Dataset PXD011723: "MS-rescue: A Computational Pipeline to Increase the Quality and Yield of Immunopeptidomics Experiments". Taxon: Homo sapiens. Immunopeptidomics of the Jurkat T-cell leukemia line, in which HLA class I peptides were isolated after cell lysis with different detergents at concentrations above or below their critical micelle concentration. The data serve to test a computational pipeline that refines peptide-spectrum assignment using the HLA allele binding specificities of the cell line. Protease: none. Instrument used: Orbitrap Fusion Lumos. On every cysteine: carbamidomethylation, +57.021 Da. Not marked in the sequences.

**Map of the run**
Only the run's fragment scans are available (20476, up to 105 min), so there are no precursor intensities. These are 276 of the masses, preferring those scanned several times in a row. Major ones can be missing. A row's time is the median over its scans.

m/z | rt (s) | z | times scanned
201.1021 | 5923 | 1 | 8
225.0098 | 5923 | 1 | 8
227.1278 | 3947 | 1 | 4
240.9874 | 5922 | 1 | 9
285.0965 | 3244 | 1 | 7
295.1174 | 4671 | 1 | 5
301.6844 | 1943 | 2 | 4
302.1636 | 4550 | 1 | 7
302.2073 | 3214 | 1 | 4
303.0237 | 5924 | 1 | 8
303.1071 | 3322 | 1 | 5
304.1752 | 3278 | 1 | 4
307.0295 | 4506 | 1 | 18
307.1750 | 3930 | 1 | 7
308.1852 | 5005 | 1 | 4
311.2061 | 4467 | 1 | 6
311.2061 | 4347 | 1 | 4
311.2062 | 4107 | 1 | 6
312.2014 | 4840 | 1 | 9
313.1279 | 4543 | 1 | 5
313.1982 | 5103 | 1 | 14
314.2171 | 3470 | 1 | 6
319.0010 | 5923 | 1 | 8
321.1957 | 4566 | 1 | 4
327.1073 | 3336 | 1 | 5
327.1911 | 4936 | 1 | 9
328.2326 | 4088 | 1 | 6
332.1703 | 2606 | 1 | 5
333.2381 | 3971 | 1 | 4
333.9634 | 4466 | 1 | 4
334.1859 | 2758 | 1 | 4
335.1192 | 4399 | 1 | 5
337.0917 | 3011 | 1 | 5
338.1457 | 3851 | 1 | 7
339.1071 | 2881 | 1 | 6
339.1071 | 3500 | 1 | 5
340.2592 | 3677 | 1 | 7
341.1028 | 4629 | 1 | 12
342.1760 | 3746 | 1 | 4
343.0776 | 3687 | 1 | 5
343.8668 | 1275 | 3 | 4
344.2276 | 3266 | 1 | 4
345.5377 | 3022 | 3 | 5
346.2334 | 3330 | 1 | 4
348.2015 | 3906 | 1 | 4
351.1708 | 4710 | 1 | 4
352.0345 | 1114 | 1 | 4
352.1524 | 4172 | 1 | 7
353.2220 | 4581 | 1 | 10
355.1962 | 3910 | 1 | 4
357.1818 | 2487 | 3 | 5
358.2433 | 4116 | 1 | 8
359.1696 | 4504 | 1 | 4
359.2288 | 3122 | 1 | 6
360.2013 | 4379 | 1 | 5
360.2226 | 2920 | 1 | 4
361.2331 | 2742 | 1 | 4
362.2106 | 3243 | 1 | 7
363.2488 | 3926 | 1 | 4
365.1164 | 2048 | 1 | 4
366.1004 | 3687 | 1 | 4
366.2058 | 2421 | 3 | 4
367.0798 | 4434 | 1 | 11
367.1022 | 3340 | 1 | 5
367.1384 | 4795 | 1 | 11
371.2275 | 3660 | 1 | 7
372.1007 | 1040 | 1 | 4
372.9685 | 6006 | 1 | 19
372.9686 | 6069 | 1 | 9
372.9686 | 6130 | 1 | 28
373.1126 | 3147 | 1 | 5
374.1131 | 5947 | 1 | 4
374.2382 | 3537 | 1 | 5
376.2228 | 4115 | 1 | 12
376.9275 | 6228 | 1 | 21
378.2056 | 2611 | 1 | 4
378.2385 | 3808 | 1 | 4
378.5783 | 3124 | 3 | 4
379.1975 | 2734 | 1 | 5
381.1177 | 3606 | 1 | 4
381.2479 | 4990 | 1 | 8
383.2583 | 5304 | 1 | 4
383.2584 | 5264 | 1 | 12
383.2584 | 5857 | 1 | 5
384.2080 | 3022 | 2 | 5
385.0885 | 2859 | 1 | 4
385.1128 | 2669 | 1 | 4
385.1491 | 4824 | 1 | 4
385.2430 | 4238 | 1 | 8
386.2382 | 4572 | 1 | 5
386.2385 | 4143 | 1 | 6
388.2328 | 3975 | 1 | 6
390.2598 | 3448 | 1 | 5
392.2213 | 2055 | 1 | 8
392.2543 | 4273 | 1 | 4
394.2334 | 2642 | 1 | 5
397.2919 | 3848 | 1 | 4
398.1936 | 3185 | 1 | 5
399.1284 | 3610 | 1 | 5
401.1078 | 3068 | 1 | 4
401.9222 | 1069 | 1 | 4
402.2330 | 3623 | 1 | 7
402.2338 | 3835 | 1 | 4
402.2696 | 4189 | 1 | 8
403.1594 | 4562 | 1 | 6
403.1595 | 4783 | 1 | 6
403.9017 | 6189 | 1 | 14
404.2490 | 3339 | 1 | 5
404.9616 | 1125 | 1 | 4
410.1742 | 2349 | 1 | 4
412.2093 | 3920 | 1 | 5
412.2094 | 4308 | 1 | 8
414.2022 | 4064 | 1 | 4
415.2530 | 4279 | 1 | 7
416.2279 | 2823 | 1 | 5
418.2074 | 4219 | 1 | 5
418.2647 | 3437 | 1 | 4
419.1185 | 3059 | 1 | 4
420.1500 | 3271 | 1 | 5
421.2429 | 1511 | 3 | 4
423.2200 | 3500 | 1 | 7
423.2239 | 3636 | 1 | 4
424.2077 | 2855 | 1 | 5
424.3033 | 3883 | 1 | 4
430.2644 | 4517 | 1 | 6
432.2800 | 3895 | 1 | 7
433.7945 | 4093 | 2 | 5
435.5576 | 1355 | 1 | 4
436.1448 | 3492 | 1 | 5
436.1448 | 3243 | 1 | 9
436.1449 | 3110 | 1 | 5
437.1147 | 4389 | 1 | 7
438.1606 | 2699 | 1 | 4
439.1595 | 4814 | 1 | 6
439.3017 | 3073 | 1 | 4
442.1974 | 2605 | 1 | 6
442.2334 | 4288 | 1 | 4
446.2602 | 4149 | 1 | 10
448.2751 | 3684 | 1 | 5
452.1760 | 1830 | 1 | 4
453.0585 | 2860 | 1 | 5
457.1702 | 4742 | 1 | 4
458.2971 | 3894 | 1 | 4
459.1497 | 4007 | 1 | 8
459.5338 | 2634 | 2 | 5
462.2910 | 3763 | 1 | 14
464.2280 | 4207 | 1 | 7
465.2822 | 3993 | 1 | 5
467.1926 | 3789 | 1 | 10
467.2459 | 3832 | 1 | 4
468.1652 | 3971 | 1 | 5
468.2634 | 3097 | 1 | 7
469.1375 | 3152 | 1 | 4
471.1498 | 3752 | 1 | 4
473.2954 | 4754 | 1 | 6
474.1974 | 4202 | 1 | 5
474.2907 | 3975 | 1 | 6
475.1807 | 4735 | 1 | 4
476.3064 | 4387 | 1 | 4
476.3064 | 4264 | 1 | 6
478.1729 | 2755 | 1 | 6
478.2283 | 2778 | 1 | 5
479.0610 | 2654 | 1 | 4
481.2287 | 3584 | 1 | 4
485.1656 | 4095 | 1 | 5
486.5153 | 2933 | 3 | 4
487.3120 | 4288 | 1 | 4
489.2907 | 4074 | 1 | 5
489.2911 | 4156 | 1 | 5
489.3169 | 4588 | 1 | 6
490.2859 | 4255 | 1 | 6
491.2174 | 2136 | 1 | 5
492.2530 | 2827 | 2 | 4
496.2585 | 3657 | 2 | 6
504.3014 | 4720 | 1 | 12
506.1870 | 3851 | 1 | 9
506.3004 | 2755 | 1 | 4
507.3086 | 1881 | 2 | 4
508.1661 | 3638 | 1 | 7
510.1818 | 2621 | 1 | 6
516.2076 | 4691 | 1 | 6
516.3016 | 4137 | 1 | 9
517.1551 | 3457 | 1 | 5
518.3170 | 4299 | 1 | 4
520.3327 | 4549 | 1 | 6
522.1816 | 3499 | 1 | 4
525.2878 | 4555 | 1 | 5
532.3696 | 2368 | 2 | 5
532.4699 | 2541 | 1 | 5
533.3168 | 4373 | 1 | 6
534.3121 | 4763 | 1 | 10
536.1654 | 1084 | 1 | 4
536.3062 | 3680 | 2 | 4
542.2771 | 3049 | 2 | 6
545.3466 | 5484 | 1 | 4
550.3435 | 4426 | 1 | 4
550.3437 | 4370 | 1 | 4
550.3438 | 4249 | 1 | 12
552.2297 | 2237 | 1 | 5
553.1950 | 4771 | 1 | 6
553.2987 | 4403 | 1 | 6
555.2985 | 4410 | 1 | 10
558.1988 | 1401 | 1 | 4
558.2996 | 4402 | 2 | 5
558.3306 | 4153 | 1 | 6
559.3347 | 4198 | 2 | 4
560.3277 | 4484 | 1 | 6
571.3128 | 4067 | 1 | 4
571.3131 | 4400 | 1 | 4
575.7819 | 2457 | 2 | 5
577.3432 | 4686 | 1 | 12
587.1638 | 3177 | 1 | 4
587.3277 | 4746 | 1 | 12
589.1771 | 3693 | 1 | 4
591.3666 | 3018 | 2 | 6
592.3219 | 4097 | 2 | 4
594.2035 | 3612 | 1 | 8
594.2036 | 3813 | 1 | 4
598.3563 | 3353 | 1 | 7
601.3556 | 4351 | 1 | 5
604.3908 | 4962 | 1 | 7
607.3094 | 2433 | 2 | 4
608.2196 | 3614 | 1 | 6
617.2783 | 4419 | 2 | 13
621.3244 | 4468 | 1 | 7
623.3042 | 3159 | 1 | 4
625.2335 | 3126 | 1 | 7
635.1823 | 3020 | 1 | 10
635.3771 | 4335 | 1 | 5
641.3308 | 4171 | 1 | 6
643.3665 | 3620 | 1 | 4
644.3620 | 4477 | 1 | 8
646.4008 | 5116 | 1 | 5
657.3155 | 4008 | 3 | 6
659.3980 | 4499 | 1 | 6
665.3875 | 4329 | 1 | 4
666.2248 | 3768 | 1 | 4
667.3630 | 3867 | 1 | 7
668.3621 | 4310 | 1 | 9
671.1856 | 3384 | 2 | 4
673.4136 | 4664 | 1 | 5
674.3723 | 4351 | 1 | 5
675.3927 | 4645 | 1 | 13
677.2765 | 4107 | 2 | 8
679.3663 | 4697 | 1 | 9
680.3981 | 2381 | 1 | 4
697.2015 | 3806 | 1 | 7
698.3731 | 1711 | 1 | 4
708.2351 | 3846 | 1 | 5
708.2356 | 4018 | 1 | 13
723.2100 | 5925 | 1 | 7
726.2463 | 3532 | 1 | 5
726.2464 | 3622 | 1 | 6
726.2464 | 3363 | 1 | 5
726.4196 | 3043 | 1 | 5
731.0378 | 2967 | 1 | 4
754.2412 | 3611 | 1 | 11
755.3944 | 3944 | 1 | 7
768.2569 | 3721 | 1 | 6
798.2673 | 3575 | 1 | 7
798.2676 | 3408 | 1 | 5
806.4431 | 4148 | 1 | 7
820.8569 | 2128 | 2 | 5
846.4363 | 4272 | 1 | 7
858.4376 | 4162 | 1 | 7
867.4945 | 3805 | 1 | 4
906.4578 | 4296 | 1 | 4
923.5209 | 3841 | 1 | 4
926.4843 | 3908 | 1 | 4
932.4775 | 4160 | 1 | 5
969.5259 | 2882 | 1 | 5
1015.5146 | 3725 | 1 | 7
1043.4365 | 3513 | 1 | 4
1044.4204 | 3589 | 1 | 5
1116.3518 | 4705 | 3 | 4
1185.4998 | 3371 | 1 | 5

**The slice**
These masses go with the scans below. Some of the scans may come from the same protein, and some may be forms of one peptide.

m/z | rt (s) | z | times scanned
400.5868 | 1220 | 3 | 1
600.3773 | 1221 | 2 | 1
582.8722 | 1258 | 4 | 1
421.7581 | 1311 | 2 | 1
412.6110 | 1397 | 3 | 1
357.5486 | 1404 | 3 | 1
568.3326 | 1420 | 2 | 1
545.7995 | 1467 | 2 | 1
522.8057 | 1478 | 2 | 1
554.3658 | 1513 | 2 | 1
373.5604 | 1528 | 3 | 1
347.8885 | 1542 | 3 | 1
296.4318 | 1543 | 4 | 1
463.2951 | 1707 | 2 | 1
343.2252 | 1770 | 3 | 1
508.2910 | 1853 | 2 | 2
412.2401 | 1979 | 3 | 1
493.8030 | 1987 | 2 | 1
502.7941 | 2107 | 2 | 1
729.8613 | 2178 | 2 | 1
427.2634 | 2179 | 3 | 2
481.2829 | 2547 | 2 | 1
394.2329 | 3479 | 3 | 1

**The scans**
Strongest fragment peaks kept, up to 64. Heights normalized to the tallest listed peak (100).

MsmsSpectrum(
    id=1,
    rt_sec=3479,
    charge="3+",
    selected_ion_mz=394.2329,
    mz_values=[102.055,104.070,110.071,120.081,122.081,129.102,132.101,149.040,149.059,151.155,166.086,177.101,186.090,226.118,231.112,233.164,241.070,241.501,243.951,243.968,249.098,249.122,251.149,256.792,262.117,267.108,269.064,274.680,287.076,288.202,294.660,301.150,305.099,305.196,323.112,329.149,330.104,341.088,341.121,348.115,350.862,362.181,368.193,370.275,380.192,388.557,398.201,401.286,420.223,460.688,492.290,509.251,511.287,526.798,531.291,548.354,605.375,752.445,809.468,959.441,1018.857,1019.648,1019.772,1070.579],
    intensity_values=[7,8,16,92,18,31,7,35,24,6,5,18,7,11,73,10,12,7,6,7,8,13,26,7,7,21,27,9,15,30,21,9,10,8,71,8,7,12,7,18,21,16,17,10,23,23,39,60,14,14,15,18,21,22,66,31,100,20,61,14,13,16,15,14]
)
Putative peptide: KDKGFGFIRL 0.99
Interpreted peaks: y5+ = 605.38, imm(F) = 120.08, y7+ = 809.47, y3+ = 401.29, y4+ = 548.35, y2+ = 288.20, precursor-NH3+++ = 388.56, y9++ = 526.80, y6+ = 752.45, b2-H2O+ = 226.12, y4++ = 274.68, internal-DKG = 301.15, y1+ = 132.10, internal-GFG = 262.12

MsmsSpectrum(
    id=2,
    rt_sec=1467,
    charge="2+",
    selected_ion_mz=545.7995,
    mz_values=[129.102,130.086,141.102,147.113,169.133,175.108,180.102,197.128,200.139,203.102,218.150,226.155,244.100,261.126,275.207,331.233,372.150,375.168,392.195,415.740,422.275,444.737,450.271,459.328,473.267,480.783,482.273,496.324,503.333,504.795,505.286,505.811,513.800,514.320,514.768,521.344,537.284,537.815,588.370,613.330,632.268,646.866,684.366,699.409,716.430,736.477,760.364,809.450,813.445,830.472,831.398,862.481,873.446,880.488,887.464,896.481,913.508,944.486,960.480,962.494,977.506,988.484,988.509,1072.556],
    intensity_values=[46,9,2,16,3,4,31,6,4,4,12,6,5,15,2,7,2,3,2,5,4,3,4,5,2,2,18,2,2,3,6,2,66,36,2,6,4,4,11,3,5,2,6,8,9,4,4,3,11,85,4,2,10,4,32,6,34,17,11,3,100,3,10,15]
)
Putative peptide: IM[+15.9949]NQEKLAK 0.99
Interpreted peaks: y8+ = 977.51, y7+ = 830.47, precursor-CH4SO++ = 513.80, y1-H2O+ = 129.10, y8-CH4SO+ = 913.51, b8+ = 944.49, y1+ = 147.11, b2+ = 261.13, y2+ = 218.15, y8-NH3+ = 960.48, y5+ = 588.37, y7-NH3+ = 813.45, b7+ = 873.45, y1-NH3+ = 130.09, y6+ = 716.43, y6-NH3+ = 699.41, y3+ = 331.23, b2-CH4SO+ = 197.13, b5+ = 632.27, y4+ = 459.33, y7++ = 415.74, precursor-NH3++ = 537.28, b6+ = 760.36, y2-H2O+ = 200.14, b8-CH4SO+ = 880.49, b3+ = 375.17, b7-CH4SO+ = 809.45, internal-NQE = 372.15

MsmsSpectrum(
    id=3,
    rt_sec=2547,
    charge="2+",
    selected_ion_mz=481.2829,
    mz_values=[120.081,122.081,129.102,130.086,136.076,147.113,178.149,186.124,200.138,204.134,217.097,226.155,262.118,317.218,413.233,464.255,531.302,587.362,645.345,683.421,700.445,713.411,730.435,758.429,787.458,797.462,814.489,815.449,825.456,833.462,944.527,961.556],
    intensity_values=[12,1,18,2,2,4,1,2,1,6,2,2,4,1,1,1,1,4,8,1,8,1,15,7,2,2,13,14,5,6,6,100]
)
Putative peptide: FNIRNIGK 0.99
Interpreted peaks: precursor+ = 961.56, y1-H2O+ = 129.10, a6+ = 730.44, b7+ = 815.45, y7+ = 814.49, imm(F) = 120.08, y6+ = 700.45, b5+ = 645.35, b6+ = 758.43, y2+ = 204.13, y5+ = 587.36, b2+ = 262.12, y1+ = 147.11, y1-NH3+ = 130.09, y7-NH3+ = 797.46, a7+ = 787.46, y2-H2O+ = 186.12, b4+ = 531.30, y6-NH3+ = 683.42, y3+ = 317.22

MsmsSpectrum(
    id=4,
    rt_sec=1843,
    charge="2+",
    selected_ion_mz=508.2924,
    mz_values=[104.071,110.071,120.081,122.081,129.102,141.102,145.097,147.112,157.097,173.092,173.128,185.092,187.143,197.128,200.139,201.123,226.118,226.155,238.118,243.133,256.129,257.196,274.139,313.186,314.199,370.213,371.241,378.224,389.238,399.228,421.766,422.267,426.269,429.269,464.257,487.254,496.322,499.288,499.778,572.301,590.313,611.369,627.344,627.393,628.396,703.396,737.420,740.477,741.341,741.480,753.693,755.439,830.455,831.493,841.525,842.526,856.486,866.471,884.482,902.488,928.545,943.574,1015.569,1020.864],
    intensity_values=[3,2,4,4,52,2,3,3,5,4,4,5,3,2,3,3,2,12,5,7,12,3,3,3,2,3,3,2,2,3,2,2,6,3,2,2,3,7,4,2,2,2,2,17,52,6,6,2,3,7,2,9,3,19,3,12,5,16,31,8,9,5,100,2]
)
Putative peptide: SPKLSNKEL 0.99
Interpreted peaks: b8+ = 884.48, y7+ = 831.49, b8-H2O+ = 866.47, b7+ = 755.44, y8+ = 928.55, precursor-H2O++ = 499.29, y2-H2O+ = 243.13, y6+ = 703.40, b4+ = 426.27, a2+ = 157.10, a8+ = 856.49, b2+ = 185.09, precursor-NH3++ = 499.78, b3+ = 313.19, y5+ = 590.31, y5-H2O+ = 572.30, y3+ = 389.24, b7++ = 378.22, b6+ = 627.34
Likely also present: ATTLPIRNK (2+), giving y1+ = 147.11, b2+ = 173.09, b3+ = 274.14, y5+ = 627.39, y6+ = 740.48, y7+ = 841.53

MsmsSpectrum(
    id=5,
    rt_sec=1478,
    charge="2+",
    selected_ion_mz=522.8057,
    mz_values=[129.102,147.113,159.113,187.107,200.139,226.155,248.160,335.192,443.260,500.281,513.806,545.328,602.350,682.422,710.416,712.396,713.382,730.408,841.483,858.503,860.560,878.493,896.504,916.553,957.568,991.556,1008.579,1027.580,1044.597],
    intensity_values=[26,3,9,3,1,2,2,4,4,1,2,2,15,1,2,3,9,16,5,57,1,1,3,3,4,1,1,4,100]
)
Putative peptide: SVKQGPISTK 0.99
Interpreted peaks: precursor+ = 1044.60, y8+ = 858.50, y1-H2O+ = 129.10, y7+ = 730.41, y6+ = 602.35, a2+ = 159.11, y7-NH3+ = 713.38, y8-NH3+ = 841.48, y3+ = 335.19, y9+ = 957.57, b4+ = 443.26, b2+ = 187.11, y1+ = 147.11, y7-H2O+ = 712.40, y5+ = 545.33, y2+ = 248.16, b7+ = 710.42, a7+ = 682.42, b5+ = 500.28

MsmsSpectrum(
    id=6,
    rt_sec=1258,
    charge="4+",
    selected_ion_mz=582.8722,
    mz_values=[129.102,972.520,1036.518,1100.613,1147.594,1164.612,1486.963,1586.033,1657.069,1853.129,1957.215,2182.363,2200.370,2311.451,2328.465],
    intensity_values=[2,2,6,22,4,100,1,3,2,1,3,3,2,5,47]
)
Putative peptide: KPRKPAGAAKKPKKVAGAATPKK 0.90
Interpreted peaks: precursor+ = 2328.47, b20+ = 1957.22, b15+ = 1586.03, b22+ = 2182.36, b16+ = 1657.07, y1-H2O+ = 129.10, y22+ = 2200.37, b14+ = 1486.96

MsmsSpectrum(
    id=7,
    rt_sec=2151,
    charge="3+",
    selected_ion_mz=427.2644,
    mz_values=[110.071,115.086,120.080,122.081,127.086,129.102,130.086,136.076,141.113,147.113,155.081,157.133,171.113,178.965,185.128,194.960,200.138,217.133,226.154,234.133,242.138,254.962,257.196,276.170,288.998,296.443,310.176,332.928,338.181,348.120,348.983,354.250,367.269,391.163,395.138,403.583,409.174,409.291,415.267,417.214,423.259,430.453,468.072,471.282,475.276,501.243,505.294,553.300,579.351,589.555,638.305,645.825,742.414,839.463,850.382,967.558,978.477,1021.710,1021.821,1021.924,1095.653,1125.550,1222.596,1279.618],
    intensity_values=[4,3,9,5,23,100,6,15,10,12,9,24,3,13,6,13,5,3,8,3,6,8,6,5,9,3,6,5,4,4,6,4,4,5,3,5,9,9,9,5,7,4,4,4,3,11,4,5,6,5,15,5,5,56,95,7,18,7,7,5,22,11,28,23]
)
Putative peptide: ALKKPYGVLYK 0.99
Interpreted peaks: y1-H2O+ = 129.10, y7+ = 839.46, a2+ = 157.13, y9+ = 1095.65, imm(Y) = 136.08, y1+ = 147.11, y8+ = 967.56, y3+ = 423.26, y5+ = 579.35, b2+ = 185.13, y2+ = 310.18, y1-NH3+ = 130.09, y6+ = 742.41, y10+++ = 403.58, internal-PYGV = 417.21, internal-KKP = 354.25
Likely also present: GPFKPDHYRY (3+), giving b2+ = 155.08, y2+ = 338.18, y3+ = 501.24, y4+ = 638.31, y6+ = 850.38, y7+ = 978.48, y8+ = 1125.55, y9+ = 1222.60

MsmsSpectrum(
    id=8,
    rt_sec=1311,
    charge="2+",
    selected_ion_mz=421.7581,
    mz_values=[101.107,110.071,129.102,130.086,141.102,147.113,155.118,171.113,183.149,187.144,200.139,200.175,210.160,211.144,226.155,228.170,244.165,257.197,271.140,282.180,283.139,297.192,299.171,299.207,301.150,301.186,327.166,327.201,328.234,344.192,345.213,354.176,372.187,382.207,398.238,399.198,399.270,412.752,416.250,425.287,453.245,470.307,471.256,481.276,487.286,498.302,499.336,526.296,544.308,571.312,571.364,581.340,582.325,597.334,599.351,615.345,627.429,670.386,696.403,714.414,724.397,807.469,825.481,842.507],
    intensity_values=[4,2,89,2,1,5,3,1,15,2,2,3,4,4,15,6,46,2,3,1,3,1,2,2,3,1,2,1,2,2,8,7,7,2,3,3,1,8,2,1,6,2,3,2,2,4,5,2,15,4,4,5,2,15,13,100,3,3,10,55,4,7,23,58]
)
Putative peptide: KVAGAATPK 0.99
Interpreted peaks: y7+ = 615.35, y1-H2O+ = 129.10, precursor+ = 842.51, y8+ = 714.41, y2+ = 244.17, y7-H2O+ = 597.33, y2-H2O+ = 226.16, y6+ = 544.31, b7+ = 599.35, b8+ = 696.40, precursor-H2O++ = 412.75, y3+ = 345.21, b2+ = 228.17, y1+ = 147.11, b7-H2O+ = 581.34, a1+ = 101.11, b2-NH3+ = 211.14, b2-H2O+ = 210.16, b6+ = 498.30, internal-AGAA = 271.14, a2+ = 200.18, y4-H2O+ = 398.24, internal-GAAT = 301.15, y6-H2O+ = 526.30, y5+ = 487.29, b3+ = 299.21, b7-NH3+ = 582.33, y4+ = 416.25, b6-NH3+ = 481.28, y1-NH3+ = 130.09, y7-H2O++ = 299.17, a6+ = 470.31, b3-NH3+ = 282.18, internal-VA = 171.11, y3-H2O+ = 327.20

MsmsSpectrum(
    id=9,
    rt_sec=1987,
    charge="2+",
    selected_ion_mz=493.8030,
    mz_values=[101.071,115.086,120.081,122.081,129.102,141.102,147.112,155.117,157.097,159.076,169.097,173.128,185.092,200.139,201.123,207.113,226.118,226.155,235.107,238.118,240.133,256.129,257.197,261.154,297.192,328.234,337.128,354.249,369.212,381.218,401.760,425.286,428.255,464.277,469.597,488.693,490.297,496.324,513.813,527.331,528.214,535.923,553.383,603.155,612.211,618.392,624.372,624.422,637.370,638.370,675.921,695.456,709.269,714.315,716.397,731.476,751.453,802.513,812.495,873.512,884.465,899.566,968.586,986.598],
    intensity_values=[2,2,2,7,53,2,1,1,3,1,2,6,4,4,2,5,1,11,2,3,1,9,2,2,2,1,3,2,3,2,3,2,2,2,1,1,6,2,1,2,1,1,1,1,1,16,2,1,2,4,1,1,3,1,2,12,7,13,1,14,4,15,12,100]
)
Putative peptide: SPALKTTRL 0.99
Interpreted peaks: precursor+ = 986.60, y5+ = 618.39, y8+ = 899.57, y7+ = 802.51, y6+ = 731.48, b3+ = 256.13, y4+ = 490.30, b2+ = 185.09, a2+ = 157.10, b4+ = 369.21, b3-H2O+ = 238.12, y7++ = 401.76, b8++ = 428.26

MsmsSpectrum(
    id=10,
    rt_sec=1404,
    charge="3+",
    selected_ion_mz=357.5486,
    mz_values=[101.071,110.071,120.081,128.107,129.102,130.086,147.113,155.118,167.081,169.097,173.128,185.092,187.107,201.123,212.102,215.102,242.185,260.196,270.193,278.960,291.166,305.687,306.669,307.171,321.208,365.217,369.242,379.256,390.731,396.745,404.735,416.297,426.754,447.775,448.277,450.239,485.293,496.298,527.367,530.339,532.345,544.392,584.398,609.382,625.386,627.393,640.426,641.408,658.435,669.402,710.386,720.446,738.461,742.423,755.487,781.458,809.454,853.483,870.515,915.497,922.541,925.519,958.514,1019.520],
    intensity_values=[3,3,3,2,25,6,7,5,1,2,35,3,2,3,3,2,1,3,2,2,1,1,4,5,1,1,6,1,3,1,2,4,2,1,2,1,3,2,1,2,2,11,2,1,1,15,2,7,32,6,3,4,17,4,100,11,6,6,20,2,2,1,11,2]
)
Putative peptide: TVDPNKRLK 0.99
Interpreted peaks: y6+ = 755.49, a2+ = 173.13, y5+ = 658.44, y1-H2O+ = 129.10, y7+ = 870.52, y6-NH3+ = 738.46, y4+ = 544.39, y5-NH3+ = 641.41, y1+ = 147.11, y7-NH3+ = 853.48, y1-NH3+ = 130.09, y3+ = 416.30, b2+ = 201.12, y2+ = 260.20, y8++ = 485.29, internal-PN = 212.10, internal-VD-CO = 187.11, internal-PNKR = 496.30, y7-H2O++ = 426.75, internal-VD = 215.10, internal-RL = 270.19, internal-PNKRL = 609.38, y5-NH3++ = 321.21, y2-H2O+ = 242.19, y4-NH3+ = 527.37

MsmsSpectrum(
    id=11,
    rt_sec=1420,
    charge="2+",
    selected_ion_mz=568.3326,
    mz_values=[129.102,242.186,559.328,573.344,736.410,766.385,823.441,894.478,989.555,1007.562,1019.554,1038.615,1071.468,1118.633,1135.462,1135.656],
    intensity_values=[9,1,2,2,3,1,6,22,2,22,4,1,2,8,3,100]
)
Putative peptide: KLASYQAARK 0.99
Interpreted peaks: precursor+ = 1135.66, y9+ = 1007.56, y8+ = 894.48, y1-H2O+ = 129.10, y7+ = 823.44, y6+ = 736.41, b9+ = 989.56, precursor-H2O++ = 559.33, y5+ = 573.34, b2+ = 242.19

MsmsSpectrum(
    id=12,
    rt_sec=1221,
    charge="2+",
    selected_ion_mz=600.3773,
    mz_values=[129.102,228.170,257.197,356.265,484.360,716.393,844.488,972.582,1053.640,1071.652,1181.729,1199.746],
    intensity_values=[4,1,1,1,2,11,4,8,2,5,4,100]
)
Putative peptide: KVKKPATAAGTK 0.90
Interpreted peaks: precursor+ = 1199.75, y8+ = 716.39, y10+ = 972.58, y11+ = 1071.65, y9+ = 844.49, y1-H2O+ = 129.10, b4+ = 484.36, b11+ = 1053.64, b3+ = 356.27, b2+ = 228.17

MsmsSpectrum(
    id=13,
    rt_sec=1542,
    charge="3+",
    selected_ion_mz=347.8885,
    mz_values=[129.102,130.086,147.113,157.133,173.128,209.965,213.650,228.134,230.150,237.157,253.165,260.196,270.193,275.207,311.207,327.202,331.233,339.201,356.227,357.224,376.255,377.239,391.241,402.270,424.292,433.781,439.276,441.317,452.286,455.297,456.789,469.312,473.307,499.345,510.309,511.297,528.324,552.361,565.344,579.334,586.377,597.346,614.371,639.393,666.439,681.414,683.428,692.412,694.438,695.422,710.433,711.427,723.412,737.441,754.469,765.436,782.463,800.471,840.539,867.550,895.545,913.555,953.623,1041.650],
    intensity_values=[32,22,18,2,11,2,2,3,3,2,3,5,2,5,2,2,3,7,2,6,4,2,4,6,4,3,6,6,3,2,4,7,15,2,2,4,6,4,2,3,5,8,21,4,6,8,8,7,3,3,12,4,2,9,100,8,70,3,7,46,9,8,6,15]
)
Putative peptide: RLRTSPALK 0.99
Interpreted peaks: a7+ = 754.47, b7+ = 782.46, a8+ = 867.55, y1-H2O+ = 129.10, y1-NH3+ = 130.09, b5+ = 614.37, y1+ = 147.11, precursor+ = 1041.65, b8+ = 895.55, b7-NH3+ = 765.44, b5-NH3+ = 597.35, a6+ = 683.43, y2+ = 260.20, a5+ = 586.38, b6+ = 711.43, y3+ = 331.23, b2-NH3+ = 253.17, b2+ = 270.19, b4-NH3+ = 510.31, b3++ = 213.65

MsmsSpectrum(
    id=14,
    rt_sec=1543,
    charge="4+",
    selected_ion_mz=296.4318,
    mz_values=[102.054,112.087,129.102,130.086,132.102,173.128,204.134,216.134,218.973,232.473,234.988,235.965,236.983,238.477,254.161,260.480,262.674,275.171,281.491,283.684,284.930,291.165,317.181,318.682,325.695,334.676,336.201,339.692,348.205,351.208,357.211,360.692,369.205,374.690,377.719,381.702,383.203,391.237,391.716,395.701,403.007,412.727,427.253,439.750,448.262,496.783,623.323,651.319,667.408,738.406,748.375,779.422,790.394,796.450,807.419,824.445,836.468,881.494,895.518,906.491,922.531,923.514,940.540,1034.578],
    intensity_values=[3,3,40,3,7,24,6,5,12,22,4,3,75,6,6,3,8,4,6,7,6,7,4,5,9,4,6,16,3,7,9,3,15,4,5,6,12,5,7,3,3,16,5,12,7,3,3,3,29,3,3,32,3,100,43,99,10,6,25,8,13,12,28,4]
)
Putative peptide: RPRREEVKL 0.99
Interpreted peaks: a6+ = 796.45, b6+ = 824.45, b6-NH3+ = 807.42, a7+ = 895.52, b5+++ = 232.47, b5-NH3++ = 339.69, b6++ = 412.73, b7+ = 923.51, internal-EVK = 357.21, b7-NH3+ = 906.49, b8+++ = 351.21, b4++ = 283.68, y1+ = 132.10, b2+ = 254.16, b8-NH3+ = 1034.58, b4-NH3++ = 275.17, imm(E) = 102.05, b5++ = 348.21, imm(R-NH3) = 112.09

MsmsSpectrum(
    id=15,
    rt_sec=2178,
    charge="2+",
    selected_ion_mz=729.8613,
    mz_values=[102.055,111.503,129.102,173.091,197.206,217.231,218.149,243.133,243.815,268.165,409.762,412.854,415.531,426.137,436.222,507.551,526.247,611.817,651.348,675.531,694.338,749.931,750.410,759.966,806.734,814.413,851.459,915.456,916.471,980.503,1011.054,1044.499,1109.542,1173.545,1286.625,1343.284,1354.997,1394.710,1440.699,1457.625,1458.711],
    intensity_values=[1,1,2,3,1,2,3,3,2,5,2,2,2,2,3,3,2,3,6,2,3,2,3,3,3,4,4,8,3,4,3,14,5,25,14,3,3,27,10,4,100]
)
Putative peptide: ATIEETYSKAM[+15.9949]AK 0.99
Interpreted peaks: precursor+ = 1458.71, y10+ = 1173.55, y11+ = 1286.63, y9+ = 1044.50, y8+ = 915.46, y6+ = 651.35, b3-H2O+ = 268.17, y10-CH4SO+ = 1109.54, y8-CH4SO+ = 851.46, y7+ = 814.41, y9-CH4SO+ = 980.50, y12++ = 694.34, y7-CH4SO+ = 750.41, y2+ = 218.15, b2+ = 173.09, y4+ = 436.22, b5-H2O+ = 526.25, y1-H2O+ = 129.10, imm(E) = 102.06

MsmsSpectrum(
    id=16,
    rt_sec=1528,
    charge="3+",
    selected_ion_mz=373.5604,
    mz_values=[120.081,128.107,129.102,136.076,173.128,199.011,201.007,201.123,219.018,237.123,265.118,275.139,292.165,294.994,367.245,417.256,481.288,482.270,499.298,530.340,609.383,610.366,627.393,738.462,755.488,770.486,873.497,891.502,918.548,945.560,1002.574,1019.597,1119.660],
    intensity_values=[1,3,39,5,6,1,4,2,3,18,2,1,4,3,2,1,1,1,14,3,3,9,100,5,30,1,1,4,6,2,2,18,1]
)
Putative peptide: VTYKPLRNK 0.99
Interpreted peaks: y5+ = 627.39, y1-H2O+ = 129.10, y6+ = 755.49, internal-TY-CO = 237.12, y8+ = 1019.60, y5-NH3+ = 610.37, y7+ = 918.55, a2+ = 173.13, imm(Y) = 136.08, y6-NH3+ = 738.46, internal-YK = 292.17, y4+ = 530.34, b2+ = 201.12, internal-PLR = 367.25, internal-TY = 265.12, y8-NH3+ = 1002.57, y3+ = 417.26, internal-PLRN = 481.29

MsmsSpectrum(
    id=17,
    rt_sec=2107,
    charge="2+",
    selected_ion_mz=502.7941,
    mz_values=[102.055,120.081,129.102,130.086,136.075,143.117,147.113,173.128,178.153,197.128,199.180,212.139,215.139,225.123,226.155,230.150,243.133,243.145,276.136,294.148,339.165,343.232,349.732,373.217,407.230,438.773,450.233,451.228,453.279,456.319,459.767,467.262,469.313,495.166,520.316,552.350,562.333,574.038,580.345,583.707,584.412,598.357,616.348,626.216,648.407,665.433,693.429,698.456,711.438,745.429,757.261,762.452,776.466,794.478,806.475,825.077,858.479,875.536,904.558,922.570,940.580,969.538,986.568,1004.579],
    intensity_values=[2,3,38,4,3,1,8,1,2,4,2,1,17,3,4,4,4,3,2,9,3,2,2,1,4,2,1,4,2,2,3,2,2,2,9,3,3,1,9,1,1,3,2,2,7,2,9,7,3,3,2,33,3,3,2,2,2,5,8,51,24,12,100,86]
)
Putative peptide: none found

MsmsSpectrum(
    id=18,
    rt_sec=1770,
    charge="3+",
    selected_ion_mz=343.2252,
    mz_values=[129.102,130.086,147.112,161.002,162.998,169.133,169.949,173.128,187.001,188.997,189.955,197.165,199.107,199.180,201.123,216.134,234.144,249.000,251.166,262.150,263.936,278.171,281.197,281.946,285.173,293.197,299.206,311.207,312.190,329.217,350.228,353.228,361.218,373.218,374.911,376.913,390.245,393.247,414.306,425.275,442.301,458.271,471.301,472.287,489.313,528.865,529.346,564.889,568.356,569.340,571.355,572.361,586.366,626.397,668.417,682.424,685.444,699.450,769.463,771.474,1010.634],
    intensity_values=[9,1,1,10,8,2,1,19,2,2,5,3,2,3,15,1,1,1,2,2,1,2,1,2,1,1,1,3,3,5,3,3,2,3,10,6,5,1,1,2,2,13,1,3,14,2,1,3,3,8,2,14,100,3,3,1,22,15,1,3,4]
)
Putative peptide: KSLLPVRSK 0.99
Interpreted peaks: y5+ = 586.37, internal-SL-CO = 173.13, internal-SL = 201.12, y6+ = 699.45, y4+ = 489.31, y1-H2O+ = 129.10, y5-NH3+ = 569.34, b3+ = 329.22, y3+ = 390.25, y4-NH3+ = 472.29, y6++ = 350.23, y5-H2O+ = 568.36, internal-PVR = 353.23, b3-H2O+ = 311.21, b3-NH3+ = 312.19, y3-NH3+ = 373.22, b4+ = 442.30, b2-NH3+ = 199.11, b4-NH3+ = 425.28, b2+ = 216.13, y1-NH3+ = 130.09, y1+ = 147.11, y6-NH3+ = 682.42, y4-H2O+ = 471.30, a4+ = 414.31, y2+ = 234.14, y5-NH3++ = 285.17

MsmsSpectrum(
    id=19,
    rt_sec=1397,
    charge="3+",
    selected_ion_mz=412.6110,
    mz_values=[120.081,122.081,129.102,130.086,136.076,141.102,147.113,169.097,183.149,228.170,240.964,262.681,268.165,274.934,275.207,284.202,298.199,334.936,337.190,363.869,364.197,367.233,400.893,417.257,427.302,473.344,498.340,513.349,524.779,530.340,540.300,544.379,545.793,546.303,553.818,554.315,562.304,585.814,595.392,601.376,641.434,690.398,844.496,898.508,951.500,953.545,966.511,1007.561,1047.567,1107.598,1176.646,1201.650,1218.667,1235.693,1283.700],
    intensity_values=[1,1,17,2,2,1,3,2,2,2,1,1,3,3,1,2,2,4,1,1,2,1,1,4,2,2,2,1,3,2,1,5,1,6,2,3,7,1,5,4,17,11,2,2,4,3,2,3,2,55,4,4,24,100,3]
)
Putative peptide: KKVAPAPAVVKK 0.99
Interpreted peaks: b2++ = 129.10, y6+ = 641.43, b6+ = 595.39, y5+ = 544.38, y1+ = 147.11, y4+ = 473.34, b6++ = 298.20, y1-NH3+ = 130.09, b4+ = 427.30, y2+ = 275.21, b5++ = 262.68

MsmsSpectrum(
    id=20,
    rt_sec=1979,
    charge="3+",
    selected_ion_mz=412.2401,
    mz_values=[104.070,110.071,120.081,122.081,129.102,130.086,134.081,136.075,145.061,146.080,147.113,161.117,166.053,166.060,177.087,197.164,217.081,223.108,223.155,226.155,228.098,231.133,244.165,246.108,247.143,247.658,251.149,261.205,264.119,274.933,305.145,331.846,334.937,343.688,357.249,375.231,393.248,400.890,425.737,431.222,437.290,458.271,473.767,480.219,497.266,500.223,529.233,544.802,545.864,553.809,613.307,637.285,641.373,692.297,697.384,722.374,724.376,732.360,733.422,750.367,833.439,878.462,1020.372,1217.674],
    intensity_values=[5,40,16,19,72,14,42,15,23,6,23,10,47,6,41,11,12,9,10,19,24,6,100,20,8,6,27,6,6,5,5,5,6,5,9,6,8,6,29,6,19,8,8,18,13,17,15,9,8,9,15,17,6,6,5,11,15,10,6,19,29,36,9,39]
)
Putative peptide: KLHTNFHIPK 0.99
Interpreted peaks: y2+ = 244.17, y1-H2O+ = 129.10, imm(H) = 110.07, b7+ = 878.46, y1+ = 147.11, y2-H2O+ = 226.16, internal-HTNF = 500.22, imm(F) = 120.08, b6-NH3+ = 724.38, y1-NH3+ = 130.09, y8++ = 497.27, y9++ = 553.81, b9++ = 544.80, y3+ = 357.25, y4++ = 247.66, y5+ = 641.37, b7-NH3++ = 431.22, y8+++ = 331.85

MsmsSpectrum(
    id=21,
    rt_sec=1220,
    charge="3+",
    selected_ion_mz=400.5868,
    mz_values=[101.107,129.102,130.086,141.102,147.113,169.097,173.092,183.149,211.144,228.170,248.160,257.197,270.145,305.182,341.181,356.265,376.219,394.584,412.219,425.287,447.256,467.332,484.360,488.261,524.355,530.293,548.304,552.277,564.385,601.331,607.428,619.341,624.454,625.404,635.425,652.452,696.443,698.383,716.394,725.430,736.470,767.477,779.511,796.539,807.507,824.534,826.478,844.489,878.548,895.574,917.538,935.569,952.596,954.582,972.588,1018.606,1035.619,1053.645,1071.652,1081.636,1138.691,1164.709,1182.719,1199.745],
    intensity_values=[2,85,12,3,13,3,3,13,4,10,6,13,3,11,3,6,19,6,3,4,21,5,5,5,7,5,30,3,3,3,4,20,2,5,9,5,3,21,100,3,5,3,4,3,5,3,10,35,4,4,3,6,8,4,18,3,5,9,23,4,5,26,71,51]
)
The same neutral mass as scan 12, at another charge and at about the same time. The peaks in common include scan 12's b2+, b3+, b4+, b11+, y8+, y9+, y10+ and y11+.
Putative peptide: KVKKPATAAGTK 0.99
Interpreted peaks: y8+ = 716.39, y1-H2O+ = 129.10, precursor+ = 1199.75, y9+ = 844.49, y6+ = 548.30, y11+ = 1071.65, y8-H2O+ = 698.38, y5+ = 447.26, y7+ = 619.34, y4+ = 376.22, y10+ = 972.59, y1+ = 147.11, internal-KK = 257.20, y1-NH3+ = 130.09, y3+ = 305.18, b2+ = 228.17, y9-H2O+ = 826.48, b6-NH3+ = 635.43, b11+ = 1053.65, b10+ = 952.60, y2+ = 248.16, b3+ = 356.27, precursor-H2O+++ = 394.58, b10-NH3+ = 935.57, b4-NH3+ = 467.33, b7-NH3+ = 736.47, b6+ = 652.45, b8-NH3+ = 807.51, b4+ = 484.36, y6-H2O+ = 530.29, b9-NH3+ = 878.55, b2-NH3+ = 211.14, internal-KKPA = 425.29, b9+ = 895.57, internal-PATAA = 412.22, internal-PA = 169.10, b8+ = 824.53, y7-H2O+ = 601.33, internal-AT = 173.09, a8+ = 796.54, internal-PA-CO = 141.10, internal-PATA = 341.18, internal-PAT = 270.15, b5-NH3+ = 564.39, a1+ = 101.11, a6+ = 624.45

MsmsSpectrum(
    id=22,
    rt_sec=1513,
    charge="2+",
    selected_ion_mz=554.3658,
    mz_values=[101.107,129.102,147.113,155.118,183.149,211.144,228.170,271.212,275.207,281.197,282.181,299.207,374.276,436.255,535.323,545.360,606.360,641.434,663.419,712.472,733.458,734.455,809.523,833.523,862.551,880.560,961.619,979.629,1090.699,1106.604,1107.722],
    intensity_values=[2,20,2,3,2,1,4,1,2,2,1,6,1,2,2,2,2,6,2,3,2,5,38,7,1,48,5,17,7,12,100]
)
Compared with scan 19, this peptide measures about 128.09 Da lighter. Shared peaks include that scan's y1+, y2+ and y6+. Shifted by that mass: scan 19's b4+ to 299.21 (b3+ here).
Putative peptide: KVAPAPAVVKK 0.99
Interpreted peaks: precursor+ = 1107.72, y9+ = 880.56, y8+ = 809.52, y1-H2O+ = 129.10, y10+ = 979.63, b9+ = 833.52, y6+ = 641.43, b3+ = 299.21, b8+ = 734.46, b10+ = 961.62, b2+ = 228.17, y7+ = 712.47, y2+ = 275.21, internal-PAPAVV = 535.32, y1+ = 147.11, b3-H2O+ = 281.20, internal-PAPAV = 436.26, a1+ = 101.11, precursor-H2O++ = 545.36, a3+ = 271.21, b3-NH3+ = 282.18, y3+ = 374.28, b2-NH3+ = 211.14

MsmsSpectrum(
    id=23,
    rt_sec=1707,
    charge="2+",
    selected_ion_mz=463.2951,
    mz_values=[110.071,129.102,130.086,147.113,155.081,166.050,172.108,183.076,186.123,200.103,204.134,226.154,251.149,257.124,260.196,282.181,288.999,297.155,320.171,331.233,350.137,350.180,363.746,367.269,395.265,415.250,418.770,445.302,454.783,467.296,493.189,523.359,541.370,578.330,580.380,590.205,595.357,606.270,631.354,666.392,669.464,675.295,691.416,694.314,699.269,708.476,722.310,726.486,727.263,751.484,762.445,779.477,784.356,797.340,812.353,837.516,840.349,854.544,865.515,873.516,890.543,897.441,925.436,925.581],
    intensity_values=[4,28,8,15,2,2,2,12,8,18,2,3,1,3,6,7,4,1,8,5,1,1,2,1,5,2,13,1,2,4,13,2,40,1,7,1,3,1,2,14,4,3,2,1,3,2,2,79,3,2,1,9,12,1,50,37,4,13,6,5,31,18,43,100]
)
Putative peptide: AQGKPLALK 0.99
Interpreted peaks: precursor+ = 925.58, y7+ = 726.49, y5+ = 541.37, y8-NH3+ = 837.52, y1-H2O+ = 129.10, b2+ = 200.10, y1+ = 147.11, b7+ = 666.39, y8+ = 854.54, b2-NH3+ = 183.08, b8+ = 779.48, y1-NH3+ = 130.09, internal-PLA = 282.18, y2+ = 260.20, internal-PLAL = 395.27, y3+ = 331.23, y6+ = 669.46, b6+ = 595.36, b3+ = 257.12, a2+ = 172.11, y7++ = 363.75, precursor-NH3++ = 454.78, a8+ = 751.48, b6-NH3+ = 578.33, b8-NH3+ = 762.45

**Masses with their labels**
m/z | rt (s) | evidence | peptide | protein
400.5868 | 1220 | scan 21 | KVKKPATAAGTK | H1-3
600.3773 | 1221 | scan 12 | KVKKPATAAGTK | H1-3
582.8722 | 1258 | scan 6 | KPRKPAGAAKKPKKVAGAATPKK | H1-3
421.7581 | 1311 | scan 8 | KVAGAATPK | H1-3
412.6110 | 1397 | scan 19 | KKVAPAPAVVKK | RPL7A
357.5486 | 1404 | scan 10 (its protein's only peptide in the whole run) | TVDPNKRLK | RPS6KA5 (rests on one peptide)
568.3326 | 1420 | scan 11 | KLASYQAARK | MYC
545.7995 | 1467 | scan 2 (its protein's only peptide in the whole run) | IM[+15.9949]NQEKLAK | BTF3 (rests on one peptide)
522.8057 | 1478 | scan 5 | SVKQGPISTK | FCHO1
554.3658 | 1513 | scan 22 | KVAPAPAVVKK | RPL7A
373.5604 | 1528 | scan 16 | VTYKPLRNK | CIAO3
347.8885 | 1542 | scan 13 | RLRTSPALK | CEP170
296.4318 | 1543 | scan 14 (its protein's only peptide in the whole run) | RPRREEVKL | LBR (rests on one peptide)
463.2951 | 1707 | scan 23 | AQGKPLALK | RANGAP1
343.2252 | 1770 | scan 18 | KSLLPVRSK | KNSTRN
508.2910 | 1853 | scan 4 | SPKLSNKEL | TOP2A
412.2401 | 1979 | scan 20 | KLHTNFHIPK | BAZ1B
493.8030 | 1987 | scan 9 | SPALKTTRL | CEP170
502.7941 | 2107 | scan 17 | unknown | -
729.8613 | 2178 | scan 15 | ATIEETYSKAM[+15.9949]AK | FCHO1
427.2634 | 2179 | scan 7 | ALKKPYGVLYK | RPF2
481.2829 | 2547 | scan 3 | FNIRNIGK | RPS3A
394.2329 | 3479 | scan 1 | KDKGFGFIRL | NONO

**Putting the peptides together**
- Scans 5 and 15: 2 peptides of F-BAR domain only protein 1 (FCHO1, O14526). These scans cover residues 22-31 and 41-53 of its 889 residues.
- Scans 6, 8, 12 and 21: 3 peptides of Histone H1.3 (H1-3, P16402). These scans cover residues 128-150 and 158-169 of its 221 residues.
- Scans 9 and 13: 2 peptides of Centrosomal protein of 170 kDa (CEP170, Q5SW79). These scans cover residues 1256-1268 of its 1584 residues.
- Scans 19 and 22: 2 peptides of Large ribosomal subunit protein eL8 (RPL7A, P62424). These scans cover residues 10-21 of its 266 residues.